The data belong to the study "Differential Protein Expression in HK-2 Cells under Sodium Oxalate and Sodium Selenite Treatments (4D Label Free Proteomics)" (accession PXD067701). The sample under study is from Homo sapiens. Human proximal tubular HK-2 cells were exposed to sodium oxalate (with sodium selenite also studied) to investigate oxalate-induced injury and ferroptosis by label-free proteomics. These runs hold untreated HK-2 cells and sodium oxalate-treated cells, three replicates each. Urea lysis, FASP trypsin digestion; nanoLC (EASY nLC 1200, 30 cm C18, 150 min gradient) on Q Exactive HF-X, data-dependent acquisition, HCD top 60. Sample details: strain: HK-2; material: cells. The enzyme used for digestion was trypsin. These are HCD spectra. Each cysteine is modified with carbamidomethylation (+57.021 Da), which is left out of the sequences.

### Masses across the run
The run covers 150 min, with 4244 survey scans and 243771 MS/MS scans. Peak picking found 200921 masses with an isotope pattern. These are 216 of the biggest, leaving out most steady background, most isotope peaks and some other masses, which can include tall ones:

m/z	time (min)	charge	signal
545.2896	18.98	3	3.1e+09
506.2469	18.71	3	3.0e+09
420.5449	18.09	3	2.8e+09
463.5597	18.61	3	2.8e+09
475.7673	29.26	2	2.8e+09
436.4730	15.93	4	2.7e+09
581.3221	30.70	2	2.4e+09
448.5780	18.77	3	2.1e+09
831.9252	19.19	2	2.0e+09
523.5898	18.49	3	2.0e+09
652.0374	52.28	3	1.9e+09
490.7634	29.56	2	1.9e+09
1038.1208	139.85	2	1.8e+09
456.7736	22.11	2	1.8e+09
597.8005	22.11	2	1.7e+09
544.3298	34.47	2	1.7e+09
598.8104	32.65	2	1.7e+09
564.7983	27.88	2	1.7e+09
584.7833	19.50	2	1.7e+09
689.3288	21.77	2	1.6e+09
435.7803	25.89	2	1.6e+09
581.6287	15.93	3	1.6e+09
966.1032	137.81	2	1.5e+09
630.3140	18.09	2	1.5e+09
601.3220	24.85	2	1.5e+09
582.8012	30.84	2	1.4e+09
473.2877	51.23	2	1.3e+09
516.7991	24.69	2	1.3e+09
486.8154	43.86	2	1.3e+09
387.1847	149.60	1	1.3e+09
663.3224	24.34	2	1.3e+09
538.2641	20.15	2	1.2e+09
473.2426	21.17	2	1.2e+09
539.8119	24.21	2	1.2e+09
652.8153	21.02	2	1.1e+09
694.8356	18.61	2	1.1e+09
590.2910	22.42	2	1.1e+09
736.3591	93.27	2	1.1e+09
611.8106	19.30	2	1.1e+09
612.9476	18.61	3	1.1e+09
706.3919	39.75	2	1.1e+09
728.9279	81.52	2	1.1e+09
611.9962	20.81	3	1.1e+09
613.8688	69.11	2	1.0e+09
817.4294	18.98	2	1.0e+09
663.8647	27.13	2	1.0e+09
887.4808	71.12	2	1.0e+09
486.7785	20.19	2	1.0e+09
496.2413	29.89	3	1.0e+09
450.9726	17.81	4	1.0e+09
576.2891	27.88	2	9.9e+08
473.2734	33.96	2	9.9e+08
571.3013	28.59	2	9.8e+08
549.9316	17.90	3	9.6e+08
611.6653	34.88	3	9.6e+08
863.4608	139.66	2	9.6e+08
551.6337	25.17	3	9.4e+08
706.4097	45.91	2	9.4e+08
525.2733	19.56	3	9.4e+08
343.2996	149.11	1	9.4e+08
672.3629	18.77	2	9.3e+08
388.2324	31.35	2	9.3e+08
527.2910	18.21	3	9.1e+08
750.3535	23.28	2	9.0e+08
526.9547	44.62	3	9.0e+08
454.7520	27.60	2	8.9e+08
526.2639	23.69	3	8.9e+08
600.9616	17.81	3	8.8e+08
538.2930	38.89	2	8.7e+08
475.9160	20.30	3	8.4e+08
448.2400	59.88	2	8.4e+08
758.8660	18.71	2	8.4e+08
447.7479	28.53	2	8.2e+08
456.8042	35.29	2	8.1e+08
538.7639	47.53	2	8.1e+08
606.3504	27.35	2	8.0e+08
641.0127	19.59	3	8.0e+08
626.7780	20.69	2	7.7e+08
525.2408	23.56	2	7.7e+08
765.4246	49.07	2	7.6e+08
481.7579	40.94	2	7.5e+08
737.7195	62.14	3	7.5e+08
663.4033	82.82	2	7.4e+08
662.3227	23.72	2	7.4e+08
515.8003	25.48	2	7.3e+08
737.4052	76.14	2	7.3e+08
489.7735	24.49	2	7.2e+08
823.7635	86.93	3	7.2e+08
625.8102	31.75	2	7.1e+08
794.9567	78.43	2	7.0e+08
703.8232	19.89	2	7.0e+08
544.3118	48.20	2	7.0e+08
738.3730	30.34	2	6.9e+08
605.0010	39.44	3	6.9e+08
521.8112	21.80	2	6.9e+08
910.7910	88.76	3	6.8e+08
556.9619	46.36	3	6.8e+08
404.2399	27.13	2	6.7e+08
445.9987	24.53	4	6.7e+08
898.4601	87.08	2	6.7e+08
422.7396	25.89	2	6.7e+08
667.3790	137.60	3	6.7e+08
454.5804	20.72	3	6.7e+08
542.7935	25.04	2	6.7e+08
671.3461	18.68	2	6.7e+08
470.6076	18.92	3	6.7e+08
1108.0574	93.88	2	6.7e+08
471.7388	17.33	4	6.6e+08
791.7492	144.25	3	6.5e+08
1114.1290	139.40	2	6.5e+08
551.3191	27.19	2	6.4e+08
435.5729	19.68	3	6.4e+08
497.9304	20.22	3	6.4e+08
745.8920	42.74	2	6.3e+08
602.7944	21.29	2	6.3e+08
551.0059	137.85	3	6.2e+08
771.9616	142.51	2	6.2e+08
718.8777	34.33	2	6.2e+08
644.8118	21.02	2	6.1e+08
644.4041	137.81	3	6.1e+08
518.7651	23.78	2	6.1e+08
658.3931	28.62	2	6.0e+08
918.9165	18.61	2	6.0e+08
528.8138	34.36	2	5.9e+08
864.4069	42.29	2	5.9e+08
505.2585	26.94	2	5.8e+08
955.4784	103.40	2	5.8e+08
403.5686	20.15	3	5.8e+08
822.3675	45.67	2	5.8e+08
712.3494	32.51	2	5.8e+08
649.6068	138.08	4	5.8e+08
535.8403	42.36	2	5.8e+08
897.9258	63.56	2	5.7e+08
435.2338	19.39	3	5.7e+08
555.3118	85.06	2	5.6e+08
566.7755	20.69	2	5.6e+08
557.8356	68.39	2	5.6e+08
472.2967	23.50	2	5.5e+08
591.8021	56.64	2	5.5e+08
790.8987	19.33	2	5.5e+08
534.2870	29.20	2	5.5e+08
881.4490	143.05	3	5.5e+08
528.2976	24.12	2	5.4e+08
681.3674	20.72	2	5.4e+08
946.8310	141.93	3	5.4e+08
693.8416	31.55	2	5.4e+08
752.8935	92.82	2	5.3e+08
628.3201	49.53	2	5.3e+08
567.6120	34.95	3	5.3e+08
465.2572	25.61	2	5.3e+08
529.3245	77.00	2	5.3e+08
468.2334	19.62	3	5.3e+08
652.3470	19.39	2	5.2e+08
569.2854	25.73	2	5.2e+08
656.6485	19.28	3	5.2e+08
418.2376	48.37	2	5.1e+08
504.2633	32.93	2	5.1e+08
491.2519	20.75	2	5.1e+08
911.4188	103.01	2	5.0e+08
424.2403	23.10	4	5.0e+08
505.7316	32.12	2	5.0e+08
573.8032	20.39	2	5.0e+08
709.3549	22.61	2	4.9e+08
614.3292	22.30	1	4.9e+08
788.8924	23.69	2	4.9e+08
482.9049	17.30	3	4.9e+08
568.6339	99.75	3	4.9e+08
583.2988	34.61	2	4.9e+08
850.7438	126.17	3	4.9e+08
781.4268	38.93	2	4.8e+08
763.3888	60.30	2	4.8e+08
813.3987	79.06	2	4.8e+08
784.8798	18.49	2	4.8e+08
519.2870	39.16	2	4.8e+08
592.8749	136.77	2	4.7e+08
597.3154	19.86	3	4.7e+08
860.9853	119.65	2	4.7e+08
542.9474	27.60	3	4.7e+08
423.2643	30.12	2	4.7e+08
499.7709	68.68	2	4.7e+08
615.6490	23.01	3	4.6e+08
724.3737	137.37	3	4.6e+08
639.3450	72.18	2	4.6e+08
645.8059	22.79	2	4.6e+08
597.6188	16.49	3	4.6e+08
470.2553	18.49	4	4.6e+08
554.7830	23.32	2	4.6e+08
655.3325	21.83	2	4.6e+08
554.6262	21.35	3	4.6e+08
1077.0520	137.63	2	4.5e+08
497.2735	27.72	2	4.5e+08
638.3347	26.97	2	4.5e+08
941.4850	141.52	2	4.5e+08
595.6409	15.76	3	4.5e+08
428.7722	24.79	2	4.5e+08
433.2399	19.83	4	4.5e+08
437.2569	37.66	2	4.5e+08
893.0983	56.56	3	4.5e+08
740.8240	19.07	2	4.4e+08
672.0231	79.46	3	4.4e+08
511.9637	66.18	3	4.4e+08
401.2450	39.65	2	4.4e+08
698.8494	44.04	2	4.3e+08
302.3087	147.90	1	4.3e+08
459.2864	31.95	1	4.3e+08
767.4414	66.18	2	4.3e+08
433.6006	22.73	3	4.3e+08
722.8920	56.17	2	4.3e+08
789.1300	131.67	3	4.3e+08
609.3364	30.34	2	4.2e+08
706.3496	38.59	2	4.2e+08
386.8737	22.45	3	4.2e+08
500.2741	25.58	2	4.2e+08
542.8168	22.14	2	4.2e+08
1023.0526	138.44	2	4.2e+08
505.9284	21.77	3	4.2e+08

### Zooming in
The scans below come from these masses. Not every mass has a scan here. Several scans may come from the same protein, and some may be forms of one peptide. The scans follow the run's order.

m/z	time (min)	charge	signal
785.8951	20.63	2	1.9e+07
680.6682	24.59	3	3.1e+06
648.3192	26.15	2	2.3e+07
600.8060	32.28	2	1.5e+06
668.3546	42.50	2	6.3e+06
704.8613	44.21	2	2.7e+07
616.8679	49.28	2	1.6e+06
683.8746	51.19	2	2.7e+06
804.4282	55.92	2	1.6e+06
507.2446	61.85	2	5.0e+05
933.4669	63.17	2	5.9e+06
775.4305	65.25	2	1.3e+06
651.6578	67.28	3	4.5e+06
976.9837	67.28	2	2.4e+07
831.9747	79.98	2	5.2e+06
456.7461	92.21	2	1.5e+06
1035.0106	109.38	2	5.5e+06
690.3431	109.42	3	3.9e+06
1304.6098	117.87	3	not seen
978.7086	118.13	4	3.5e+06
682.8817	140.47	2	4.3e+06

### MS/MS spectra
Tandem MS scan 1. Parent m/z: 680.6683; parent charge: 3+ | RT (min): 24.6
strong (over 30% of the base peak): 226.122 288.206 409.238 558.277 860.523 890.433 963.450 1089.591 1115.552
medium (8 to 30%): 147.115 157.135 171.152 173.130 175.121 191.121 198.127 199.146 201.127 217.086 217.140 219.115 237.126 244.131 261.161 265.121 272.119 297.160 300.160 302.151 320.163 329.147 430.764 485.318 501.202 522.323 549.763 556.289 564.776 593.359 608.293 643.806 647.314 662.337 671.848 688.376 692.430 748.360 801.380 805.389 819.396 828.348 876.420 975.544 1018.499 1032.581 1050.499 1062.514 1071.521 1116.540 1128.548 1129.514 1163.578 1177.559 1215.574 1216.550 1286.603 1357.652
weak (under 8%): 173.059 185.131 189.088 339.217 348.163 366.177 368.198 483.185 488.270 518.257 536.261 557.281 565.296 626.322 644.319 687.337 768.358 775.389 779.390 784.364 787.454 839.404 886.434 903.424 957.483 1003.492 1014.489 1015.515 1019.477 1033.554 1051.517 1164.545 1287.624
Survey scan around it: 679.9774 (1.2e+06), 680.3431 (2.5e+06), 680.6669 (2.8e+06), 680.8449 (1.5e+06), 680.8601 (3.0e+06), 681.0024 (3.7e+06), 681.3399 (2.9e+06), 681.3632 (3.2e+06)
Assigned peaks: y1 147.115; a2 191.121; b2 219.115; b3-18 302.151; b3 320.163; y11(2+) 536.261; y5 556.289; y12(2+) 564.776; y13(2+) 608.293; y14(2+) 643.806; y6 687.337; y17(2+) 779.390; y7 801.380; y9 957.483; y10 1014.489; y11 1071.521; y12 1128.548; y13 1215.574; y14 1286.603; y15 1357.652
Best hit: AFTYTVAASGGGGVNMGSHQK
How sure: 0.90
From: Gamma-adducin (ADD3, Q9UEY8)
Probably mixed in: MLPQAATEDDIR, 2+, precursor 680.34. Ions: y1 175.121; y2 288.206; y6 748.360; y7 819.396; y8 890.433; y9 1018.499; y10 1115.552

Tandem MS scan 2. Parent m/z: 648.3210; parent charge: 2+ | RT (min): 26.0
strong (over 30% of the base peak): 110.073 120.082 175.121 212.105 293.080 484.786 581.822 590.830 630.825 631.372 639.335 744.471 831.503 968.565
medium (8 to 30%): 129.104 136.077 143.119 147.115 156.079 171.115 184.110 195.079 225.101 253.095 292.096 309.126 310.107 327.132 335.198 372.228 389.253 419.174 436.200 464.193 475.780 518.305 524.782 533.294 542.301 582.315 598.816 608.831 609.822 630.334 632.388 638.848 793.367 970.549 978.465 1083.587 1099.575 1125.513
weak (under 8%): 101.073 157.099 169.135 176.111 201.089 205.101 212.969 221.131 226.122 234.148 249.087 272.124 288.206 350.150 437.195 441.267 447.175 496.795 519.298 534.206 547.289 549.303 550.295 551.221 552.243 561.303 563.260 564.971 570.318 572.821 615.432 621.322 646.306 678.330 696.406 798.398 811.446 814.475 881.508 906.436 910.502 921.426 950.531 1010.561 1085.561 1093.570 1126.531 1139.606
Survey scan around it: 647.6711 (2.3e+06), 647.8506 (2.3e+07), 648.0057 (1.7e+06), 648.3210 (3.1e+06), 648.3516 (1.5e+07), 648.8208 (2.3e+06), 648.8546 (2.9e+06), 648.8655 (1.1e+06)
Assigned peaks: Imm-Q 101.073; Imm-F 120.082; y1-18 129.104; a2 143.119; y1 147.115; b2 171.115; y2 234.148; y3 335.198; y10(2+) 563.260; y7 793.367; y8 921.426; y10 1125.513
Best hit: GIFGQDEDVTSK
How sure: 0.85
From: Sarcoplasmic/endoplasmic reticulum calcium ATPase 2 (ATP2A2, P16615)

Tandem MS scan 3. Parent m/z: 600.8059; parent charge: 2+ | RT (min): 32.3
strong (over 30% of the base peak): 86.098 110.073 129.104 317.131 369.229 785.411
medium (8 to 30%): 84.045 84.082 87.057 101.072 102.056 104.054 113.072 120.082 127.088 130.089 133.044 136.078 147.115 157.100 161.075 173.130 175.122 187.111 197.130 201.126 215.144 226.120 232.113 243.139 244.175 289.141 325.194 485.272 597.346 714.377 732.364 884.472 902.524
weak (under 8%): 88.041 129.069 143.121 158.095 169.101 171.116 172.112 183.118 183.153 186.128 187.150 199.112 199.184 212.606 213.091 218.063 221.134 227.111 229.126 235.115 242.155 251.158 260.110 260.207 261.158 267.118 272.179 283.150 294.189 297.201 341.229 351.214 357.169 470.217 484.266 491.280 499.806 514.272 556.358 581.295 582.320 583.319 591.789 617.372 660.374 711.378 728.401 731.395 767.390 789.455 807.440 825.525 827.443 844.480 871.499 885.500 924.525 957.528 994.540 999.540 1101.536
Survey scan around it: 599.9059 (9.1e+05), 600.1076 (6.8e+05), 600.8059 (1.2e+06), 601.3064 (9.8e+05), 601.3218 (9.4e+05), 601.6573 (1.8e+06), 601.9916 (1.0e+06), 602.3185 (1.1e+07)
Assigned peaks: Imm-L/I 86.098; Imm-D 88.041; Imm-M 104.054; a2 129.104; Imm-C(cam) 133.044; b2 157.100; y1-17 158.095; y1 175.122; y2 272.179; a3 289.141; b3 317.131; y3 369.229; y4 484.266; y5 597.346; y7-18 767.390; y7 785.411; y8 884.472; y10 1101.536
Best hit: VGCVGMLDPPR
How sure: 0.99
From: Sarcoplasmic/endoplasmic reticulum calcium ATPase 2 (ATP2A2, P16615) (or a close relative)

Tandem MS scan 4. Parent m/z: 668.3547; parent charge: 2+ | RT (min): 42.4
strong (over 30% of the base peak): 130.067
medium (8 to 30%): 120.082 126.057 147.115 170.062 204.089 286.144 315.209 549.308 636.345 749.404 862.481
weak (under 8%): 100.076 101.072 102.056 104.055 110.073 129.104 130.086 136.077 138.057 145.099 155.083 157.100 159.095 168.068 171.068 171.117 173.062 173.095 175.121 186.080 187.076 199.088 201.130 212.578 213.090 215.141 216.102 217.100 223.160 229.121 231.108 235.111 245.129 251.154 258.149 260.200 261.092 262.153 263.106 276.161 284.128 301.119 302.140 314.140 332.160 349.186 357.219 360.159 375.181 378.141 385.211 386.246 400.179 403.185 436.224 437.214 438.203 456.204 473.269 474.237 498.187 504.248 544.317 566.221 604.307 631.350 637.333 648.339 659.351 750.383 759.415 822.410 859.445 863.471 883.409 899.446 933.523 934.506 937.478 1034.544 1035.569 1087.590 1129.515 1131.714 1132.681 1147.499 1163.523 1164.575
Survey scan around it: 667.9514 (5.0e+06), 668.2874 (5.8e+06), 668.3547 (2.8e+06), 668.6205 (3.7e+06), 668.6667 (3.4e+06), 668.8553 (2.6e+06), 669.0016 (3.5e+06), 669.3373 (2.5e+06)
Assigned peaks: Imm-E 102.056; y1-18 129.104; y1-17 130.086; a2 145.099; y1 147.115; b2-18 155.083; b2 173.095; y2-18 258.149; y2 276.161; b3-18 284.128; b3 302.140; y3-18 357.219; b4 403.185; y5 648.339; precursor-18(2+) 659.351; y6 749.404; y7 862.481; y8 933.523
Best hit: ATETALTCLVEK
How sure: 0.99
From: Sarcoplasmic/endoplasmic reticulum calcium ATPase 2 (ATP2A2, P16615) (or a close relative)

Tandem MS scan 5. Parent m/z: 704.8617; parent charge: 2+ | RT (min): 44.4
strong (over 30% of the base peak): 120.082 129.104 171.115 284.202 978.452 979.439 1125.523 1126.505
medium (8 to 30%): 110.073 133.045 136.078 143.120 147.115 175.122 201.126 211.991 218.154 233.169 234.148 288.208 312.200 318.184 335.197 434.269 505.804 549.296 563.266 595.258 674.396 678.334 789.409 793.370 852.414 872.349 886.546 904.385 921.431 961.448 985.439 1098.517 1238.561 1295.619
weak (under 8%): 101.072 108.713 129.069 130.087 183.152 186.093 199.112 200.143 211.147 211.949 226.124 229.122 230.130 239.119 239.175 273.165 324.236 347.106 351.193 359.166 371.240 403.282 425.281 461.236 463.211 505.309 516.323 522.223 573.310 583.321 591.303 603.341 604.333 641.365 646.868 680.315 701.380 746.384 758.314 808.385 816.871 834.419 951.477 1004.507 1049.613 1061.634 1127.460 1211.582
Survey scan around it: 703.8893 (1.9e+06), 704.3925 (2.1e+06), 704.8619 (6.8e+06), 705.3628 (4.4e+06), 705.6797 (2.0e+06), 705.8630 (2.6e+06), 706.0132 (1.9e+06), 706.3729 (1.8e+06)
Relative to scan 2, the neutral mass is about 113.08 Da heavier. Recurring here: scan 2's y1, y2, y3, y7, y8, y10 and y10(2+). Moved by the same mass: scan 2's b2 to 284.202 (b3 here).
Assigned peaks: Imm-Q 101.072; Imm-F 120.082; y1-18 129.104; y1-17 130.087; a2 143.120; y1 147.115; b2 171.115; internal VT 201.126; y2 234.148; b3 284.202; internal GIF 318.184; y3 335.197; y4 434.269; y5 549.296; y10(2+) 563.266; y6 678.334; y7 793.370; y8 921.431; y9 978.452; y10 1125.523; y12 1295.619
Best hit: IGIFGQDEDVTSK
How sure: 0.99
From: Sarcoplasmic/endoplasmic reticulum calcium ATPase 2 (ATP2A2, P16615)

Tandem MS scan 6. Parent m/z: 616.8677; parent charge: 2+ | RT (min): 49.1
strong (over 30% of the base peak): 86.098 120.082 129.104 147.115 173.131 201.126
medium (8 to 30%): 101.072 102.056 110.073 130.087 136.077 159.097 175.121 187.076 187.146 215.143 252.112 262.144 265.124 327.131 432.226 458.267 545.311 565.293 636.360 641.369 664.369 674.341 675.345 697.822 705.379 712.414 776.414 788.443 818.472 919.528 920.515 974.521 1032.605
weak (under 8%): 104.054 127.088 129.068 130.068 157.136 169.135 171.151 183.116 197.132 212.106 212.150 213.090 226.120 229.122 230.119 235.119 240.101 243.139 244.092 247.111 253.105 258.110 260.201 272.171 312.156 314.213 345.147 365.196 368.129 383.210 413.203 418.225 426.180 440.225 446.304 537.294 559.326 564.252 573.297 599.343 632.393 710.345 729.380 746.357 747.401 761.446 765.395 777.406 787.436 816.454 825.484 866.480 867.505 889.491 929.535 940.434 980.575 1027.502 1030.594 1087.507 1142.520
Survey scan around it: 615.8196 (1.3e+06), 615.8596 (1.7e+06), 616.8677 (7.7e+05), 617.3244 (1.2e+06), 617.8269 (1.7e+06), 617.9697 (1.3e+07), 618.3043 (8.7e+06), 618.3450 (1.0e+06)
Assigned peaks: Imm-L/I 86.098; Imm-E 102.056; y1-18 129.104; y1-17 130.087; y1 147.115; a2 173.131; b2-18 183.116; b2 201.126; y2 260.201; b3 314.213; y4 446.304; y7 761.446; b8 787.436; y8 818.472; y9 919.528; y10 1032.605
Best hit: SILTGESVSVIK
How sure: 0.99
From: Sarcoplasmic/endoplasmic reticulum calcium ATPase 2 (ATP2A2, P16615) (or a close relative)

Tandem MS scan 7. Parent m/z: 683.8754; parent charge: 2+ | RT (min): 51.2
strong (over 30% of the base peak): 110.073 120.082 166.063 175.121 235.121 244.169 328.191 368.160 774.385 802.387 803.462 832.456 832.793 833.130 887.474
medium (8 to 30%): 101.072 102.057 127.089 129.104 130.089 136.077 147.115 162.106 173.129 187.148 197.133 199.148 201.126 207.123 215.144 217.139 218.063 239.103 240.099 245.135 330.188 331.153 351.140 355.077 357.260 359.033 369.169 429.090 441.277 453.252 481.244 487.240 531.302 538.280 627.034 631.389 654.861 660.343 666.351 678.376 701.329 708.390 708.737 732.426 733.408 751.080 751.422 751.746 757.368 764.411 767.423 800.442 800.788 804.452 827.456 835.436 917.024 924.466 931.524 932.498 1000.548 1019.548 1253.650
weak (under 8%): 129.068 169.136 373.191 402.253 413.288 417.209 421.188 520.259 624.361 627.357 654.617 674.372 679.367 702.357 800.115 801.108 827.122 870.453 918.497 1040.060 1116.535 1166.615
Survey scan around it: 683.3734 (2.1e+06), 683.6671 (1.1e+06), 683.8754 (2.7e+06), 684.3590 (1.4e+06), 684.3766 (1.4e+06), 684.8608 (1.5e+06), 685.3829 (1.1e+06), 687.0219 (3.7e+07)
Assigned peaks: Imm-E 102.057; Imm-F 120.082; y1-18 129.104; y1-17 130.089; y1 147.115; a2 173.129; b2 201.126; b3-18 330.188; b4-18 417.209; y6 631.389; y7 732.426; y8 803.462; y9 932.498; y10 1019.548; y11 1166.615; y12 1253.650
Best hit: LSFSEATASNLVK
How sure: 0.90
From: Gamma-adducin (ADD3, Q9UEY8)

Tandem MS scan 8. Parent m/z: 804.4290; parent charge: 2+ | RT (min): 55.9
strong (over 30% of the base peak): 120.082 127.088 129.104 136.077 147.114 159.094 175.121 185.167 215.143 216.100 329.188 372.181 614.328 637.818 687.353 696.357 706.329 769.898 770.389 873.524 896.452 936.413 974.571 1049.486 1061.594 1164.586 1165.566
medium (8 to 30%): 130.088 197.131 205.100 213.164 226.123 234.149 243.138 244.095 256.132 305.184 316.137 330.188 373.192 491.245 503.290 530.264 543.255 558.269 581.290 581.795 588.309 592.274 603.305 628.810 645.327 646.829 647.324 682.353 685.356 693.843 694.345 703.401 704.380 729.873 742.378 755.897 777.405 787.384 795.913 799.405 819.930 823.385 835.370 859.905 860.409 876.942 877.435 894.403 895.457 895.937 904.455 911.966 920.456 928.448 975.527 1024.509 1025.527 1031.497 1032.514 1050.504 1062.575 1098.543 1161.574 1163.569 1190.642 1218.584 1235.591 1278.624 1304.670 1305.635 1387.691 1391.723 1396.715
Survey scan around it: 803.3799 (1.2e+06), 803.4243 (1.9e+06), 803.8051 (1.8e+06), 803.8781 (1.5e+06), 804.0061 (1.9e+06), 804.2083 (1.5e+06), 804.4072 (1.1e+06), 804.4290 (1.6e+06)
Assigned peaks: Imm-F 120.082; y1-18 129.104; y1-17 130.088; y1 147.114; b2 205.100; y4 503.290; y6 703.401; precursor-17(2+) 795.913; y8 873.524; y9 974.571; y10 1061.594; y11 1190.642; y12 1304.670
Best hit: FGVNESTGLSLEQVK
How sure: 0.90
From: Sarcoplasmic/endoplasmic reticulum calcium ATPase 2 (ATP2A2, P16615)

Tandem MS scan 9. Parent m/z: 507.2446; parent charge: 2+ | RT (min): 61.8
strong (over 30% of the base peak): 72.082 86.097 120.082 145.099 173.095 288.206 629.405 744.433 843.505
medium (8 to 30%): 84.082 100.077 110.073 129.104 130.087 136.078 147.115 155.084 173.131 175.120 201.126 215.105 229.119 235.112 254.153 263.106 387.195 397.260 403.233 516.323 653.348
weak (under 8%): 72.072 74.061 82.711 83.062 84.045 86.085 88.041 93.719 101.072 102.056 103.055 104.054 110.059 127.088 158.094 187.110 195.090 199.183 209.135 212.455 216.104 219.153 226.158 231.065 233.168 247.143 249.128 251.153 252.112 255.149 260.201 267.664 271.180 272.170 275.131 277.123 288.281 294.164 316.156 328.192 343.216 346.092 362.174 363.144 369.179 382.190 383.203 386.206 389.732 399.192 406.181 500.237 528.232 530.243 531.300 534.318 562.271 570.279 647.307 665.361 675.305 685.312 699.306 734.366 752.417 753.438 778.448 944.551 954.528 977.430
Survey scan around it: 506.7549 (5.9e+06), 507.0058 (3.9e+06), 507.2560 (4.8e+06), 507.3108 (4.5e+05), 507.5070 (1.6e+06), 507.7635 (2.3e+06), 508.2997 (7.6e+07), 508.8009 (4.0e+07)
Assigned peaks: -
Best hit: no confident match

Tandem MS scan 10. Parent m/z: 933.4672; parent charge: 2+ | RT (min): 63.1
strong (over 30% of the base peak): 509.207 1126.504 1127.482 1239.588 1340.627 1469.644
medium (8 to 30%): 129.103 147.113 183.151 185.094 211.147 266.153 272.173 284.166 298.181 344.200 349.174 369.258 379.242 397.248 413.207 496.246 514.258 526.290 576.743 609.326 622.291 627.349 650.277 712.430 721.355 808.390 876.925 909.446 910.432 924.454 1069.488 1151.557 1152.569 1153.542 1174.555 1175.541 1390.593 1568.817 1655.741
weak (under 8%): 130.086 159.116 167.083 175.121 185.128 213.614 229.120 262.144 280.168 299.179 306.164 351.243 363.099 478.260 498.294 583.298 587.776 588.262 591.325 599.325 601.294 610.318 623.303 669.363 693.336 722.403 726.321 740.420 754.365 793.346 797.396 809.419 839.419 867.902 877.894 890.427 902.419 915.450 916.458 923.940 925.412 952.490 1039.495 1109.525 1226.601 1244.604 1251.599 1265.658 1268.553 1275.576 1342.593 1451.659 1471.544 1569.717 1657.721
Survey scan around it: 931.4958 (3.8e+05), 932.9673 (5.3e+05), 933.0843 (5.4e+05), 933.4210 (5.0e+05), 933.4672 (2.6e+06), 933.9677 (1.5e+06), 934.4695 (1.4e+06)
Assigned peaks: y1-18 129.103; y1-17 130.086; y1 147.113; internal PS-18 167.083; a2 183.151; internal PS 185.094; b2 211.147; internal VE 229.120; y2 262.144; b3-18 280.168; b3 298.181; y3 349.174; internal CSD 363.099; b4-18 379.242; b4 397.248; internal PSVE 413.207; a5 498.294; y4 509.207; internal PSVET 514.258; b5 526.290; b6-18 609.326; y5 622.291; b6 627.349; a7 712.430; y6 721.355; b7-18 722.403; y13-18(2+) 726.321; b7 740.420; y7 808.390; y16-18(2+) 867.902; y16(2+) 876.925; y8 909.446; precursor-18(2+) 924.454; y9 1069.488; y10 1126.504; b12-18 1226.601; y11 1239.588; b12 1244.604; y12 1340.627; y13-18 1451.659; y13 1469.644; y15 1655.741
Best hit: LPSVETLGCTSVICSDK
How sure: 0.99
From: Sarcoplasmic/endoplasmic reticulum calcium ATPase 2 (ATP2A2, P16615) (or a close relative)

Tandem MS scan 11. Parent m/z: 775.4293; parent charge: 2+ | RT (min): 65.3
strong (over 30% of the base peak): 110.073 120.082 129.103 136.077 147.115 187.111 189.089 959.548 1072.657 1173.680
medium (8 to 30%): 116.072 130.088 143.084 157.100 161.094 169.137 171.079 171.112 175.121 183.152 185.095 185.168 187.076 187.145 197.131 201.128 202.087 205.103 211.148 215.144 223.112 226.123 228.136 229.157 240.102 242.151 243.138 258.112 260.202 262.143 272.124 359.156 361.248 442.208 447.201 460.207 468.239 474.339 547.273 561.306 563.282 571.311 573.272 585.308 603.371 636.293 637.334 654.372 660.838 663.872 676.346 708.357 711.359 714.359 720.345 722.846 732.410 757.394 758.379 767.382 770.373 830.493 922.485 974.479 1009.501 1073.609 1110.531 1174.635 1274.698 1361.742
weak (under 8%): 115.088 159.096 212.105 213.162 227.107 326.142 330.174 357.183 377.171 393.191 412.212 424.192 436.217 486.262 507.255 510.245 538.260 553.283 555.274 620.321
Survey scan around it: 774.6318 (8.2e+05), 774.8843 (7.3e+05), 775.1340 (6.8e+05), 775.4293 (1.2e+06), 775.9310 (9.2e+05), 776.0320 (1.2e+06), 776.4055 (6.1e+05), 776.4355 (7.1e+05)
Assigned peaks: y1-18 129.103; y1-17 130.088; y1 147.115; a2 161.094; b2-18 171.079; b2 189.089; b3-18 258.112; y2 260.202; b4-18 359.156; y3 361.248; b4 377.171; b5-18 460.207; y4 474.339; y5 603.371; b7 720.345; y7 830.493; y8 959.548; y10 1173.680; y11 1274.698; y12 1361.742
Best hit: STSTTIENIEITIK
How sure: 0.99
From: Gamma-adducin (ADD3, Q9UEY8)

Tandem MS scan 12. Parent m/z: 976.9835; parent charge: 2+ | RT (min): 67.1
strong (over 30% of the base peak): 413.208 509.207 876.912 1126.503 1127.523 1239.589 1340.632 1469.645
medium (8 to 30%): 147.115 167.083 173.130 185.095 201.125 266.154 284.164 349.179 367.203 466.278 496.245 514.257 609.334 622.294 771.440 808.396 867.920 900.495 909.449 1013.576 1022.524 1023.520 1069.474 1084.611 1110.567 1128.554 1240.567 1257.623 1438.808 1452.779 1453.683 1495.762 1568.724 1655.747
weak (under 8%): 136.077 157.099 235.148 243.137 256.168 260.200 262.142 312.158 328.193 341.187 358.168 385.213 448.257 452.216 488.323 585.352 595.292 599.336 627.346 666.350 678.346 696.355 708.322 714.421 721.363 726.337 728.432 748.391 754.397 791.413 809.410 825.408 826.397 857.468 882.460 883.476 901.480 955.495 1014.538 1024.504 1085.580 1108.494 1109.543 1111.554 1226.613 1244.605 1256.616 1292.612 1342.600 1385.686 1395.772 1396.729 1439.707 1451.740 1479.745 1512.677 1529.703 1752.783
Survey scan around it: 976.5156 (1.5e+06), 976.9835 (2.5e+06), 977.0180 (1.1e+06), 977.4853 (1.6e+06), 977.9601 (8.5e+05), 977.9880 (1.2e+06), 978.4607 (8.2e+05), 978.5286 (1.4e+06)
Against scan 10, this peptide measures about 87.03 Da heavier. The peaks in common include that scan's y8, y9, y10, y11, y12, y13, y15 and y16(2+). Moved by the same mass: that scan's b3 to 385.213 (b4 here).
Assigned peaks: y1 147.115; internal PS-28 157.099; internal PS-18 167.083; a2 173.130; internal PS 185.095; b2 201.125; y2 262.142; internal PSV-18 266.154; internal PSV 284.164; y3 349.179; b4-18 367.203; b4 385.213; internal PSVE 413.208; b5-18 466.278; y4 509.207; internal PSVET 514.257; y5 622.294; internal PSVETL 627.346; b7-18 696.355; y6 721.363; y13-18(2+) 726.337; y7 808.396; y16-18(2+) 867.920; y16(2+) 876.912; y8 909.449; y9 1069.474; y10-18 1108.494; y10 1126.503; y11 1239.589; y12 1340.632; y13 1469.645; y14 1568.724; y15 1655.747
Best hit: SLPSVETLGCTSVICSDK
How sure: 0.99
From: Sarcoplasmic/endoplasmic reticulum calcium ATPase 2 (ATP2A2, P16615) (or a close relative)

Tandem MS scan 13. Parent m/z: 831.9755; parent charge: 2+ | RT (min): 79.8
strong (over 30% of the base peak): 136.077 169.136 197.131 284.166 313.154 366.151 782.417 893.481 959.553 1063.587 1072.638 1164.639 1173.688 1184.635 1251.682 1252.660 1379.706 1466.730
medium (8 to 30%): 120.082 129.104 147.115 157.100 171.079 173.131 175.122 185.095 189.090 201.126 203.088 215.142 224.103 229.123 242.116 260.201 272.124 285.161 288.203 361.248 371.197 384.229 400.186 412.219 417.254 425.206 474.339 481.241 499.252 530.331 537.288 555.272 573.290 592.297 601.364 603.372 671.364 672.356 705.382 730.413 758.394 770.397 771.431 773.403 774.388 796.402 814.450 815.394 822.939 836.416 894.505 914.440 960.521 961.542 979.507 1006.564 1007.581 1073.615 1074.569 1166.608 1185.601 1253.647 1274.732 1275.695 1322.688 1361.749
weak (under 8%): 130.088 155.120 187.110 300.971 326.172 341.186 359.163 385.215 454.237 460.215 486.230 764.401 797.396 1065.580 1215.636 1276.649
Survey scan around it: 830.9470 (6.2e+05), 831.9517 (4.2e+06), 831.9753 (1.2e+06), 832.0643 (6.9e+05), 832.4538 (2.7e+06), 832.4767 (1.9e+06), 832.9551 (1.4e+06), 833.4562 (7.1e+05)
Against scan 11, this peptide measures about 113.09 Da heavier. The peaks in common include scan 11's y1, y2, y3, y4, y5, y8, y10 and y12.
Assigned peaks: y1-18 129.104; y1-17 130.088; y1 147.115; a2 173.131; b2 201.126; y2 260.201; b3-18 284.166; y3 361.248; b4-18 371.197; y4 474.339; b6-18 573.290; y5 603.372; y8 959.553; y9 1072.638; y10 1173.688; y11 1274.732; y12 1361.749
Best hit: LSTSTTIENIEITIK
How sure: 0.99
From: Gamma-adducin (ADD3, Q9UEY8)

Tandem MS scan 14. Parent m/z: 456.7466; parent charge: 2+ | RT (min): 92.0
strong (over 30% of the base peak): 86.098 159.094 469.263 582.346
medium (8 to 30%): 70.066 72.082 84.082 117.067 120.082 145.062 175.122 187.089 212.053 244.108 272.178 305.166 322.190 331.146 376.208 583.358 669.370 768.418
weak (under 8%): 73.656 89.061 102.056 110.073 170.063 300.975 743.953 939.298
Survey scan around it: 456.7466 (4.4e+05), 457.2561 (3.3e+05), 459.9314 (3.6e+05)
Assigned peaks: Imm-L/I 86.098; a2 117.067; Imm-F 120.082; b2 145.062; Imm-W 159.094; y1 175.122; y2-17 305.166; y2 322.190; b3 331.146; y5-17(2+) 376.208; y3 469.263; y4 582.346; y5 768.418
Best hit: SGWLFFR
How sure: 0.95
From: Sarcoplasmic/endoplasmic reticulum calcium ATPase 2 (ATP2A2, P16615) (or a close relative)

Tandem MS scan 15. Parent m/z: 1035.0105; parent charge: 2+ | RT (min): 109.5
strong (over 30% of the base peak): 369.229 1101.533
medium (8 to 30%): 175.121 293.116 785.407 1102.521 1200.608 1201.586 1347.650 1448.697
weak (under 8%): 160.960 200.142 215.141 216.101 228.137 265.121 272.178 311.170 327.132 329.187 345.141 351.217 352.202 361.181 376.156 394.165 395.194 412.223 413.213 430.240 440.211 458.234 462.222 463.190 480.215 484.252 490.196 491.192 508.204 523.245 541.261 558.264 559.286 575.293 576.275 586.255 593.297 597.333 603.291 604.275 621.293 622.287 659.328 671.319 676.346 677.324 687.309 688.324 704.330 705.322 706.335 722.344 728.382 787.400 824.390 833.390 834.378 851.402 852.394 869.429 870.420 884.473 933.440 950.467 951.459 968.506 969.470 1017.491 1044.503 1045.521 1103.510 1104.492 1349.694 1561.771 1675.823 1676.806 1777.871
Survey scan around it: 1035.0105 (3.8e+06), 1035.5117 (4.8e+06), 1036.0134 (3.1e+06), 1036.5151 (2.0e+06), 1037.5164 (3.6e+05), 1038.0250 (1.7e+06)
Against scan 3, the neutral mass is about 868.41 Da heavier. The peaks in common include that scan's y1, y2, y3, y5, y7, y8 and y10.
Assigned peaks: y1 175.121; internal NL-28 200.142; internal LT 215.141; internal TN 216.101; internal NL 228.137; a2 265.121; y2 272.178; b2 293.116; internal ETN-18 327.132; internal TNL 329.187; internal ETN 345.141; y3-18 351.217; y3-17 352.202; y3 369.229; b3-18 376.156; b3 394.165; a4 480.215; y4 484.252; b4-18 490.196; b4 508.204; a5 593.297; y5 597.333; b5-18 603.291; b5-17 604.275; b5 621.293; b6-18 704.330; b6-17 705.322; b6 722.344; y6 728.382; y7 785.407; b7-18 851.402; b7-17 852.394; b7 869.429; y8 884.473; b8-18 950.467; b8-17 951.459; y9 1044.503; y10 1101.533; y11 1200.608; y12 1347.650; y13 1448.697; y14 1561.771; y15 1675.823
Best hit: YETNLTFVGCVGMLDPPR
How sure: 0.99
From: Sarcoplasmic/endoplasmic reticulum calcium ATPase 2 (ATP2A2, P16615)

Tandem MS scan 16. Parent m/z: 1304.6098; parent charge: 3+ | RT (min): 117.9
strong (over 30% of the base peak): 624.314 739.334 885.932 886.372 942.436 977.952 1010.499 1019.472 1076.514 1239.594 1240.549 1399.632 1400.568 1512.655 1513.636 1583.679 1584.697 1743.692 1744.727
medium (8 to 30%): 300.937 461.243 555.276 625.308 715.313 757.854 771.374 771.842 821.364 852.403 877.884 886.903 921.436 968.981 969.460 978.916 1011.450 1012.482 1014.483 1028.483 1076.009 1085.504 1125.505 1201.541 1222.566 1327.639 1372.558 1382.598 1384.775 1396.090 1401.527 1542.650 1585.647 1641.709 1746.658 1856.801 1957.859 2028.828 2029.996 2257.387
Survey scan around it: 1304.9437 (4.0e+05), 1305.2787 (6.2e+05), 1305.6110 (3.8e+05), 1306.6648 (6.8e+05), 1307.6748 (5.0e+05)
Assigned peaks: y4 461.243; b5 555.276; y6 739.334; b13(2+) 771.842; b14(2+) 821.364; y7 852.403; b16(2+) 942.436; b17(2+) 977.952; b18-18(2+) 1019.472; b18(2+) 1028.483; b19-18(2+) 1076.009; b19-17(2+) 1076.514; y10 1125.505; b11 1372.558; y13 1512.655; b13 1542.650; y14 1583.679; b14 1641.709; y16 1856.801; y17 1957.859
Best hit: DDKPVNCHQYDGLVELATICALCNDSALDYNEAK
How sure: 0.90
From: Sarcoplasmic/endoplasmic reticulum calcium ATPase 2 (ATP2A2, P16615)

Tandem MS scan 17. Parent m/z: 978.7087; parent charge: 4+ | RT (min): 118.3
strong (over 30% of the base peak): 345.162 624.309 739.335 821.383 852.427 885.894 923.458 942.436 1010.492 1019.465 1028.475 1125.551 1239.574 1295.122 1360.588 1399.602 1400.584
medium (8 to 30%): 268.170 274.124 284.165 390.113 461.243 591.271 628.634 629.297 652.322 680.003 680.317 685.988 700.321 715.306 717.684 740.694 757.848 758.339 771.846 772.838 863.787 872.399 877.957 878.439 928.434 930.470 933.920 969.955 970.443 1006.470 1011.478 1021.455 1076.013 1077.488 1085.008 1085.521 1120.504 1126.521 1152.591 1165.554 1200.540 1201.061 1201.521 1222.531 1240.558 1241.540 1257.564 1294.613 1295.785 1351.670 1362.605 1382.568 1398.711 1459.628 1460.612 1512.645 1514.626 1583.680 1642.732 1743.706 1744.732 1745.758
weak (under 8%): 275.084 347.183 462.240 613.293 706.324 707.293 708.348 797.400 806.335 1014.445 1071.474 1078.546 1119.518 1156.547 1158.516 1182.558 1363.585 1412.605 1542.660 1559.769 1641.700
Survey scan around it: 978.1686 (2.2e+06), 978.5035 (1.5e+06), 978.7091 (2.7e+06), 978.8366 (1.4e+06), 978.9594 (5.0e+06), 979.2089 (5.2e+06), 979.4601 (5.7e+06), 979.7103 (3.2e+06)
The same neutral mass as scan 16, at another charge and at about the same time. The peaks in common include that scan's b13(2+), b14(2+), b16(2+), b18(2+), y4, y6, y13 and y14.
Assigned peaks: internal IC 274.124; internal NC 275.084; internal ICA 345.162; internal CND 390.113; y4 461.243; y8(2+) 462.240; y5 624.309; b16(3+) 628.634; b18(3+) 685.988; b12(2+) 715.306; y6 739.335; b13(2+) 771.846; b14(2+) 821.383; y7 852.427; b15(2+) 885.894; y8 923.458; b16-17(2+) 933.920; b16(2+) 942.436; y17-18(2+) 970.443; y9 1010.492; b18-18(2+) 1019.465; b18(2+) 1028.475; y19(2+) 1071.474; b19-18(2+) 1076.013; b19(2+) 1085.008; b20-17(2+) 1156.547; b21(2+) 1200.540; y11-17 1222.531; y11 1239.574; b10 1257.564; y12-17 1382.568; y12 1399.602; y13 1512.645; b13 1542.660; y14 1583.680; y15 1743.706
Best hit: DDKPVNCHQYDGLVELATICALCNDSALDYNEAK
How sure: 0.90
From: Sarcoplasmic/endoplasmic reticulum calcium ATPase 2 (ATP2A2, P16615)

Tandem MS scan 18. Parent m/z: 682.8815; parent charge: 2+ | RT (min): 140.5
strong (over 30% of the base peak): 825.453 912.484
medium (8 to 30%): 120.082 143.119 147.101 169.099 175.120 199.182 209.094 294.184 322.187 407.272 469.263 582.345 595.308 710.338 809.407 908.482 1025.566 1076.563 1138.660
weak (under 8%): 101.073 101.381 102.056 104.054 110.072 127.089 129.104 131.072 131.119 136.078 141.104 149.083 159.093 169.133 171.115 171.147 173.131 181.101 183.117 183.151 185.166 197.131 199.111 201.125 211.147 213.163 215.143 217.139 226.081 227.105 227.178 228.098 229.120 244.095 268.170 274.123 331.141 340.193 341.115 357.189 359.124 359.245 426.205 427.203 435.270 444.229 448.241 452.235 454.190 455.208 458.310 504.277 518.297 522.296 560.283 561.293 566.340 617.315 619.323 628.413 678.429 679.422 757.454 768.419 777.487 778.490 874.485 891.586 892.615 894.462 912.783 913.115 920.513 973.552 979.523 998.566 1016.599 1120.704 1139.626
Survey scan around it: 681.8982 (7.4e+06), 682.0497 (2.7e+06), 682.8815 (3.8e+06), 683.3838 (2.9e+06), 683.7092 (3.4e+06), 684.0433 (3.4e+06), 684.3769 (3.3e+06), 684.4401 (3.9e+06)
Against scan 14, this peptide measures about 452.27 Da heavier. The peaks in common include that scan's y1, y2, y3, y4 and y5.
Assigned peaks: a1 102.056; Imm-F 120.082; Imm-W 159.093; internal IS-28 173.131; y1 175.120; internal PL-28 183.151; a2 199.111; internal LI-28 199.182; internal IS 201.125; b2-18 209.094; internal PL 211.147; b2 227.105; internal LI 227.178; y2 322.187; internal SGW 331.141; b3 340.193; b4-18 435.270; internal ISGW 444.229; y3-17 452.235; y3 469.263; y8-18(2+) 504.277; b5-18 522.296; y4 582.345; y5 768.419; y6 825.453; y7-18 894.462; y7 912.484; y8 1025.566; y9 1138.660
Best hit: EPLISGWLFFR
How sure: 0.99
From: Sarcoplasmic/endoplasmic reticulum calcium ATPase 2 (ATP2A2, P16615) (or a close relative)
Probably mixed in: VILQDFTGVPAVVDFAAMR, 3+, precursor 683.71. Ions: b2 213.163; y4 448.241; y5 595.308; y6 710.338; y7 809.407; y10 1076.563

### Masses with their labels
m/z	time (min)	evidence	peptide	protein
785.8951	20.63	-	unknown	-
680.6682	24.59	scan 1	AFTYTVAASGGGGVNMGSHQK	ADD3
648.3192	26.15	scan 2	GIFGQDEDVTSK	ATP2A2
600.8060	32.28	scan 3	VGCVGMLDPPR	ATP2A2 (or a close relative)
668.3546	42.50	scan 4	ATETALTCLVEK	ATP2A2 (or a close relative)
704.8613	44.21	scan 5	IGIFGQDEDVTSK	ATP2A2
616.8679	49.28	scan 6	SILTGESVSVIK	ATP2A2 (or a close relative)
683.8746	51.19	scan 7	LSFSEATASNLVK	ADD3
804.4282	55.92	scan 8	FGVNESTGLSLEQVK	ATP2A2
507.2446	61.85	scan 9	unknown	-
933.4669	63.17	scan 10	LPSVETLGCTSVICSDK	ATP2A2 (or a close relative)
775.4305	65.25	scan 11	STSTTIENIEITIK	ADD3
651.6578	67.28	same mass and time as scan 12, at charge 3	SLPSVETLGCTSVICSDK	ATP2A2 (or a close relative)
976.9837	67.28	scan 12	SLPSVETLGCTSVICSDK	ATP2A2 (or a close relative)
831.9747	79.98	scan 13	LSTSTTIENIEITIK	ADD3
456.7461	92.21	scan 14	SGWLFFR	ATP2A2 (or a close relative)
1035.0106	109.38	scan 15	YETNLTFVGCVGMLDPPR	ATP2A2
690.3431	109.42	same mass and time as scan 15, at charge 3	YETNLTFVGCVGMLDPPR	ATP2A2
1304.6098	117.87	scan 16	DDKPVNCHQYDGLVELATICALCNDSALDYNEAK	ATP2A2
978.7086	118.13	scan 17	DDKPVNCHQYDGLVELATICALCNDSALDYNEAK	ATP2A2
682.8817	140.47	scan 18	EPLISGWLFFR	ATP2A2 (or a close relative)

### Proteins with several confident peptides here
- Scans 1, 7, 11 and 13: 4 peptides of Gamma-adducin (ADD3, Q9UEY8). These scans cover residues 179-191, 343-363 and 649-663 of its 706 residues.
- Scans 2, 3, 4, 5, 6, 8, 10, 12, 14, 15, 16, 17 and 18: 12 peptides of Sarcoplasmic/endoplasmic reticulum calcium ATPase 2 (ATP2A2, P16615). These scans cover residues 16-30, 178-189, 335-352, 398-431, 440-451, 586-603, 638-650 and 825-835 of its 1042 residues. 7 of the peptides could also come from a close relative.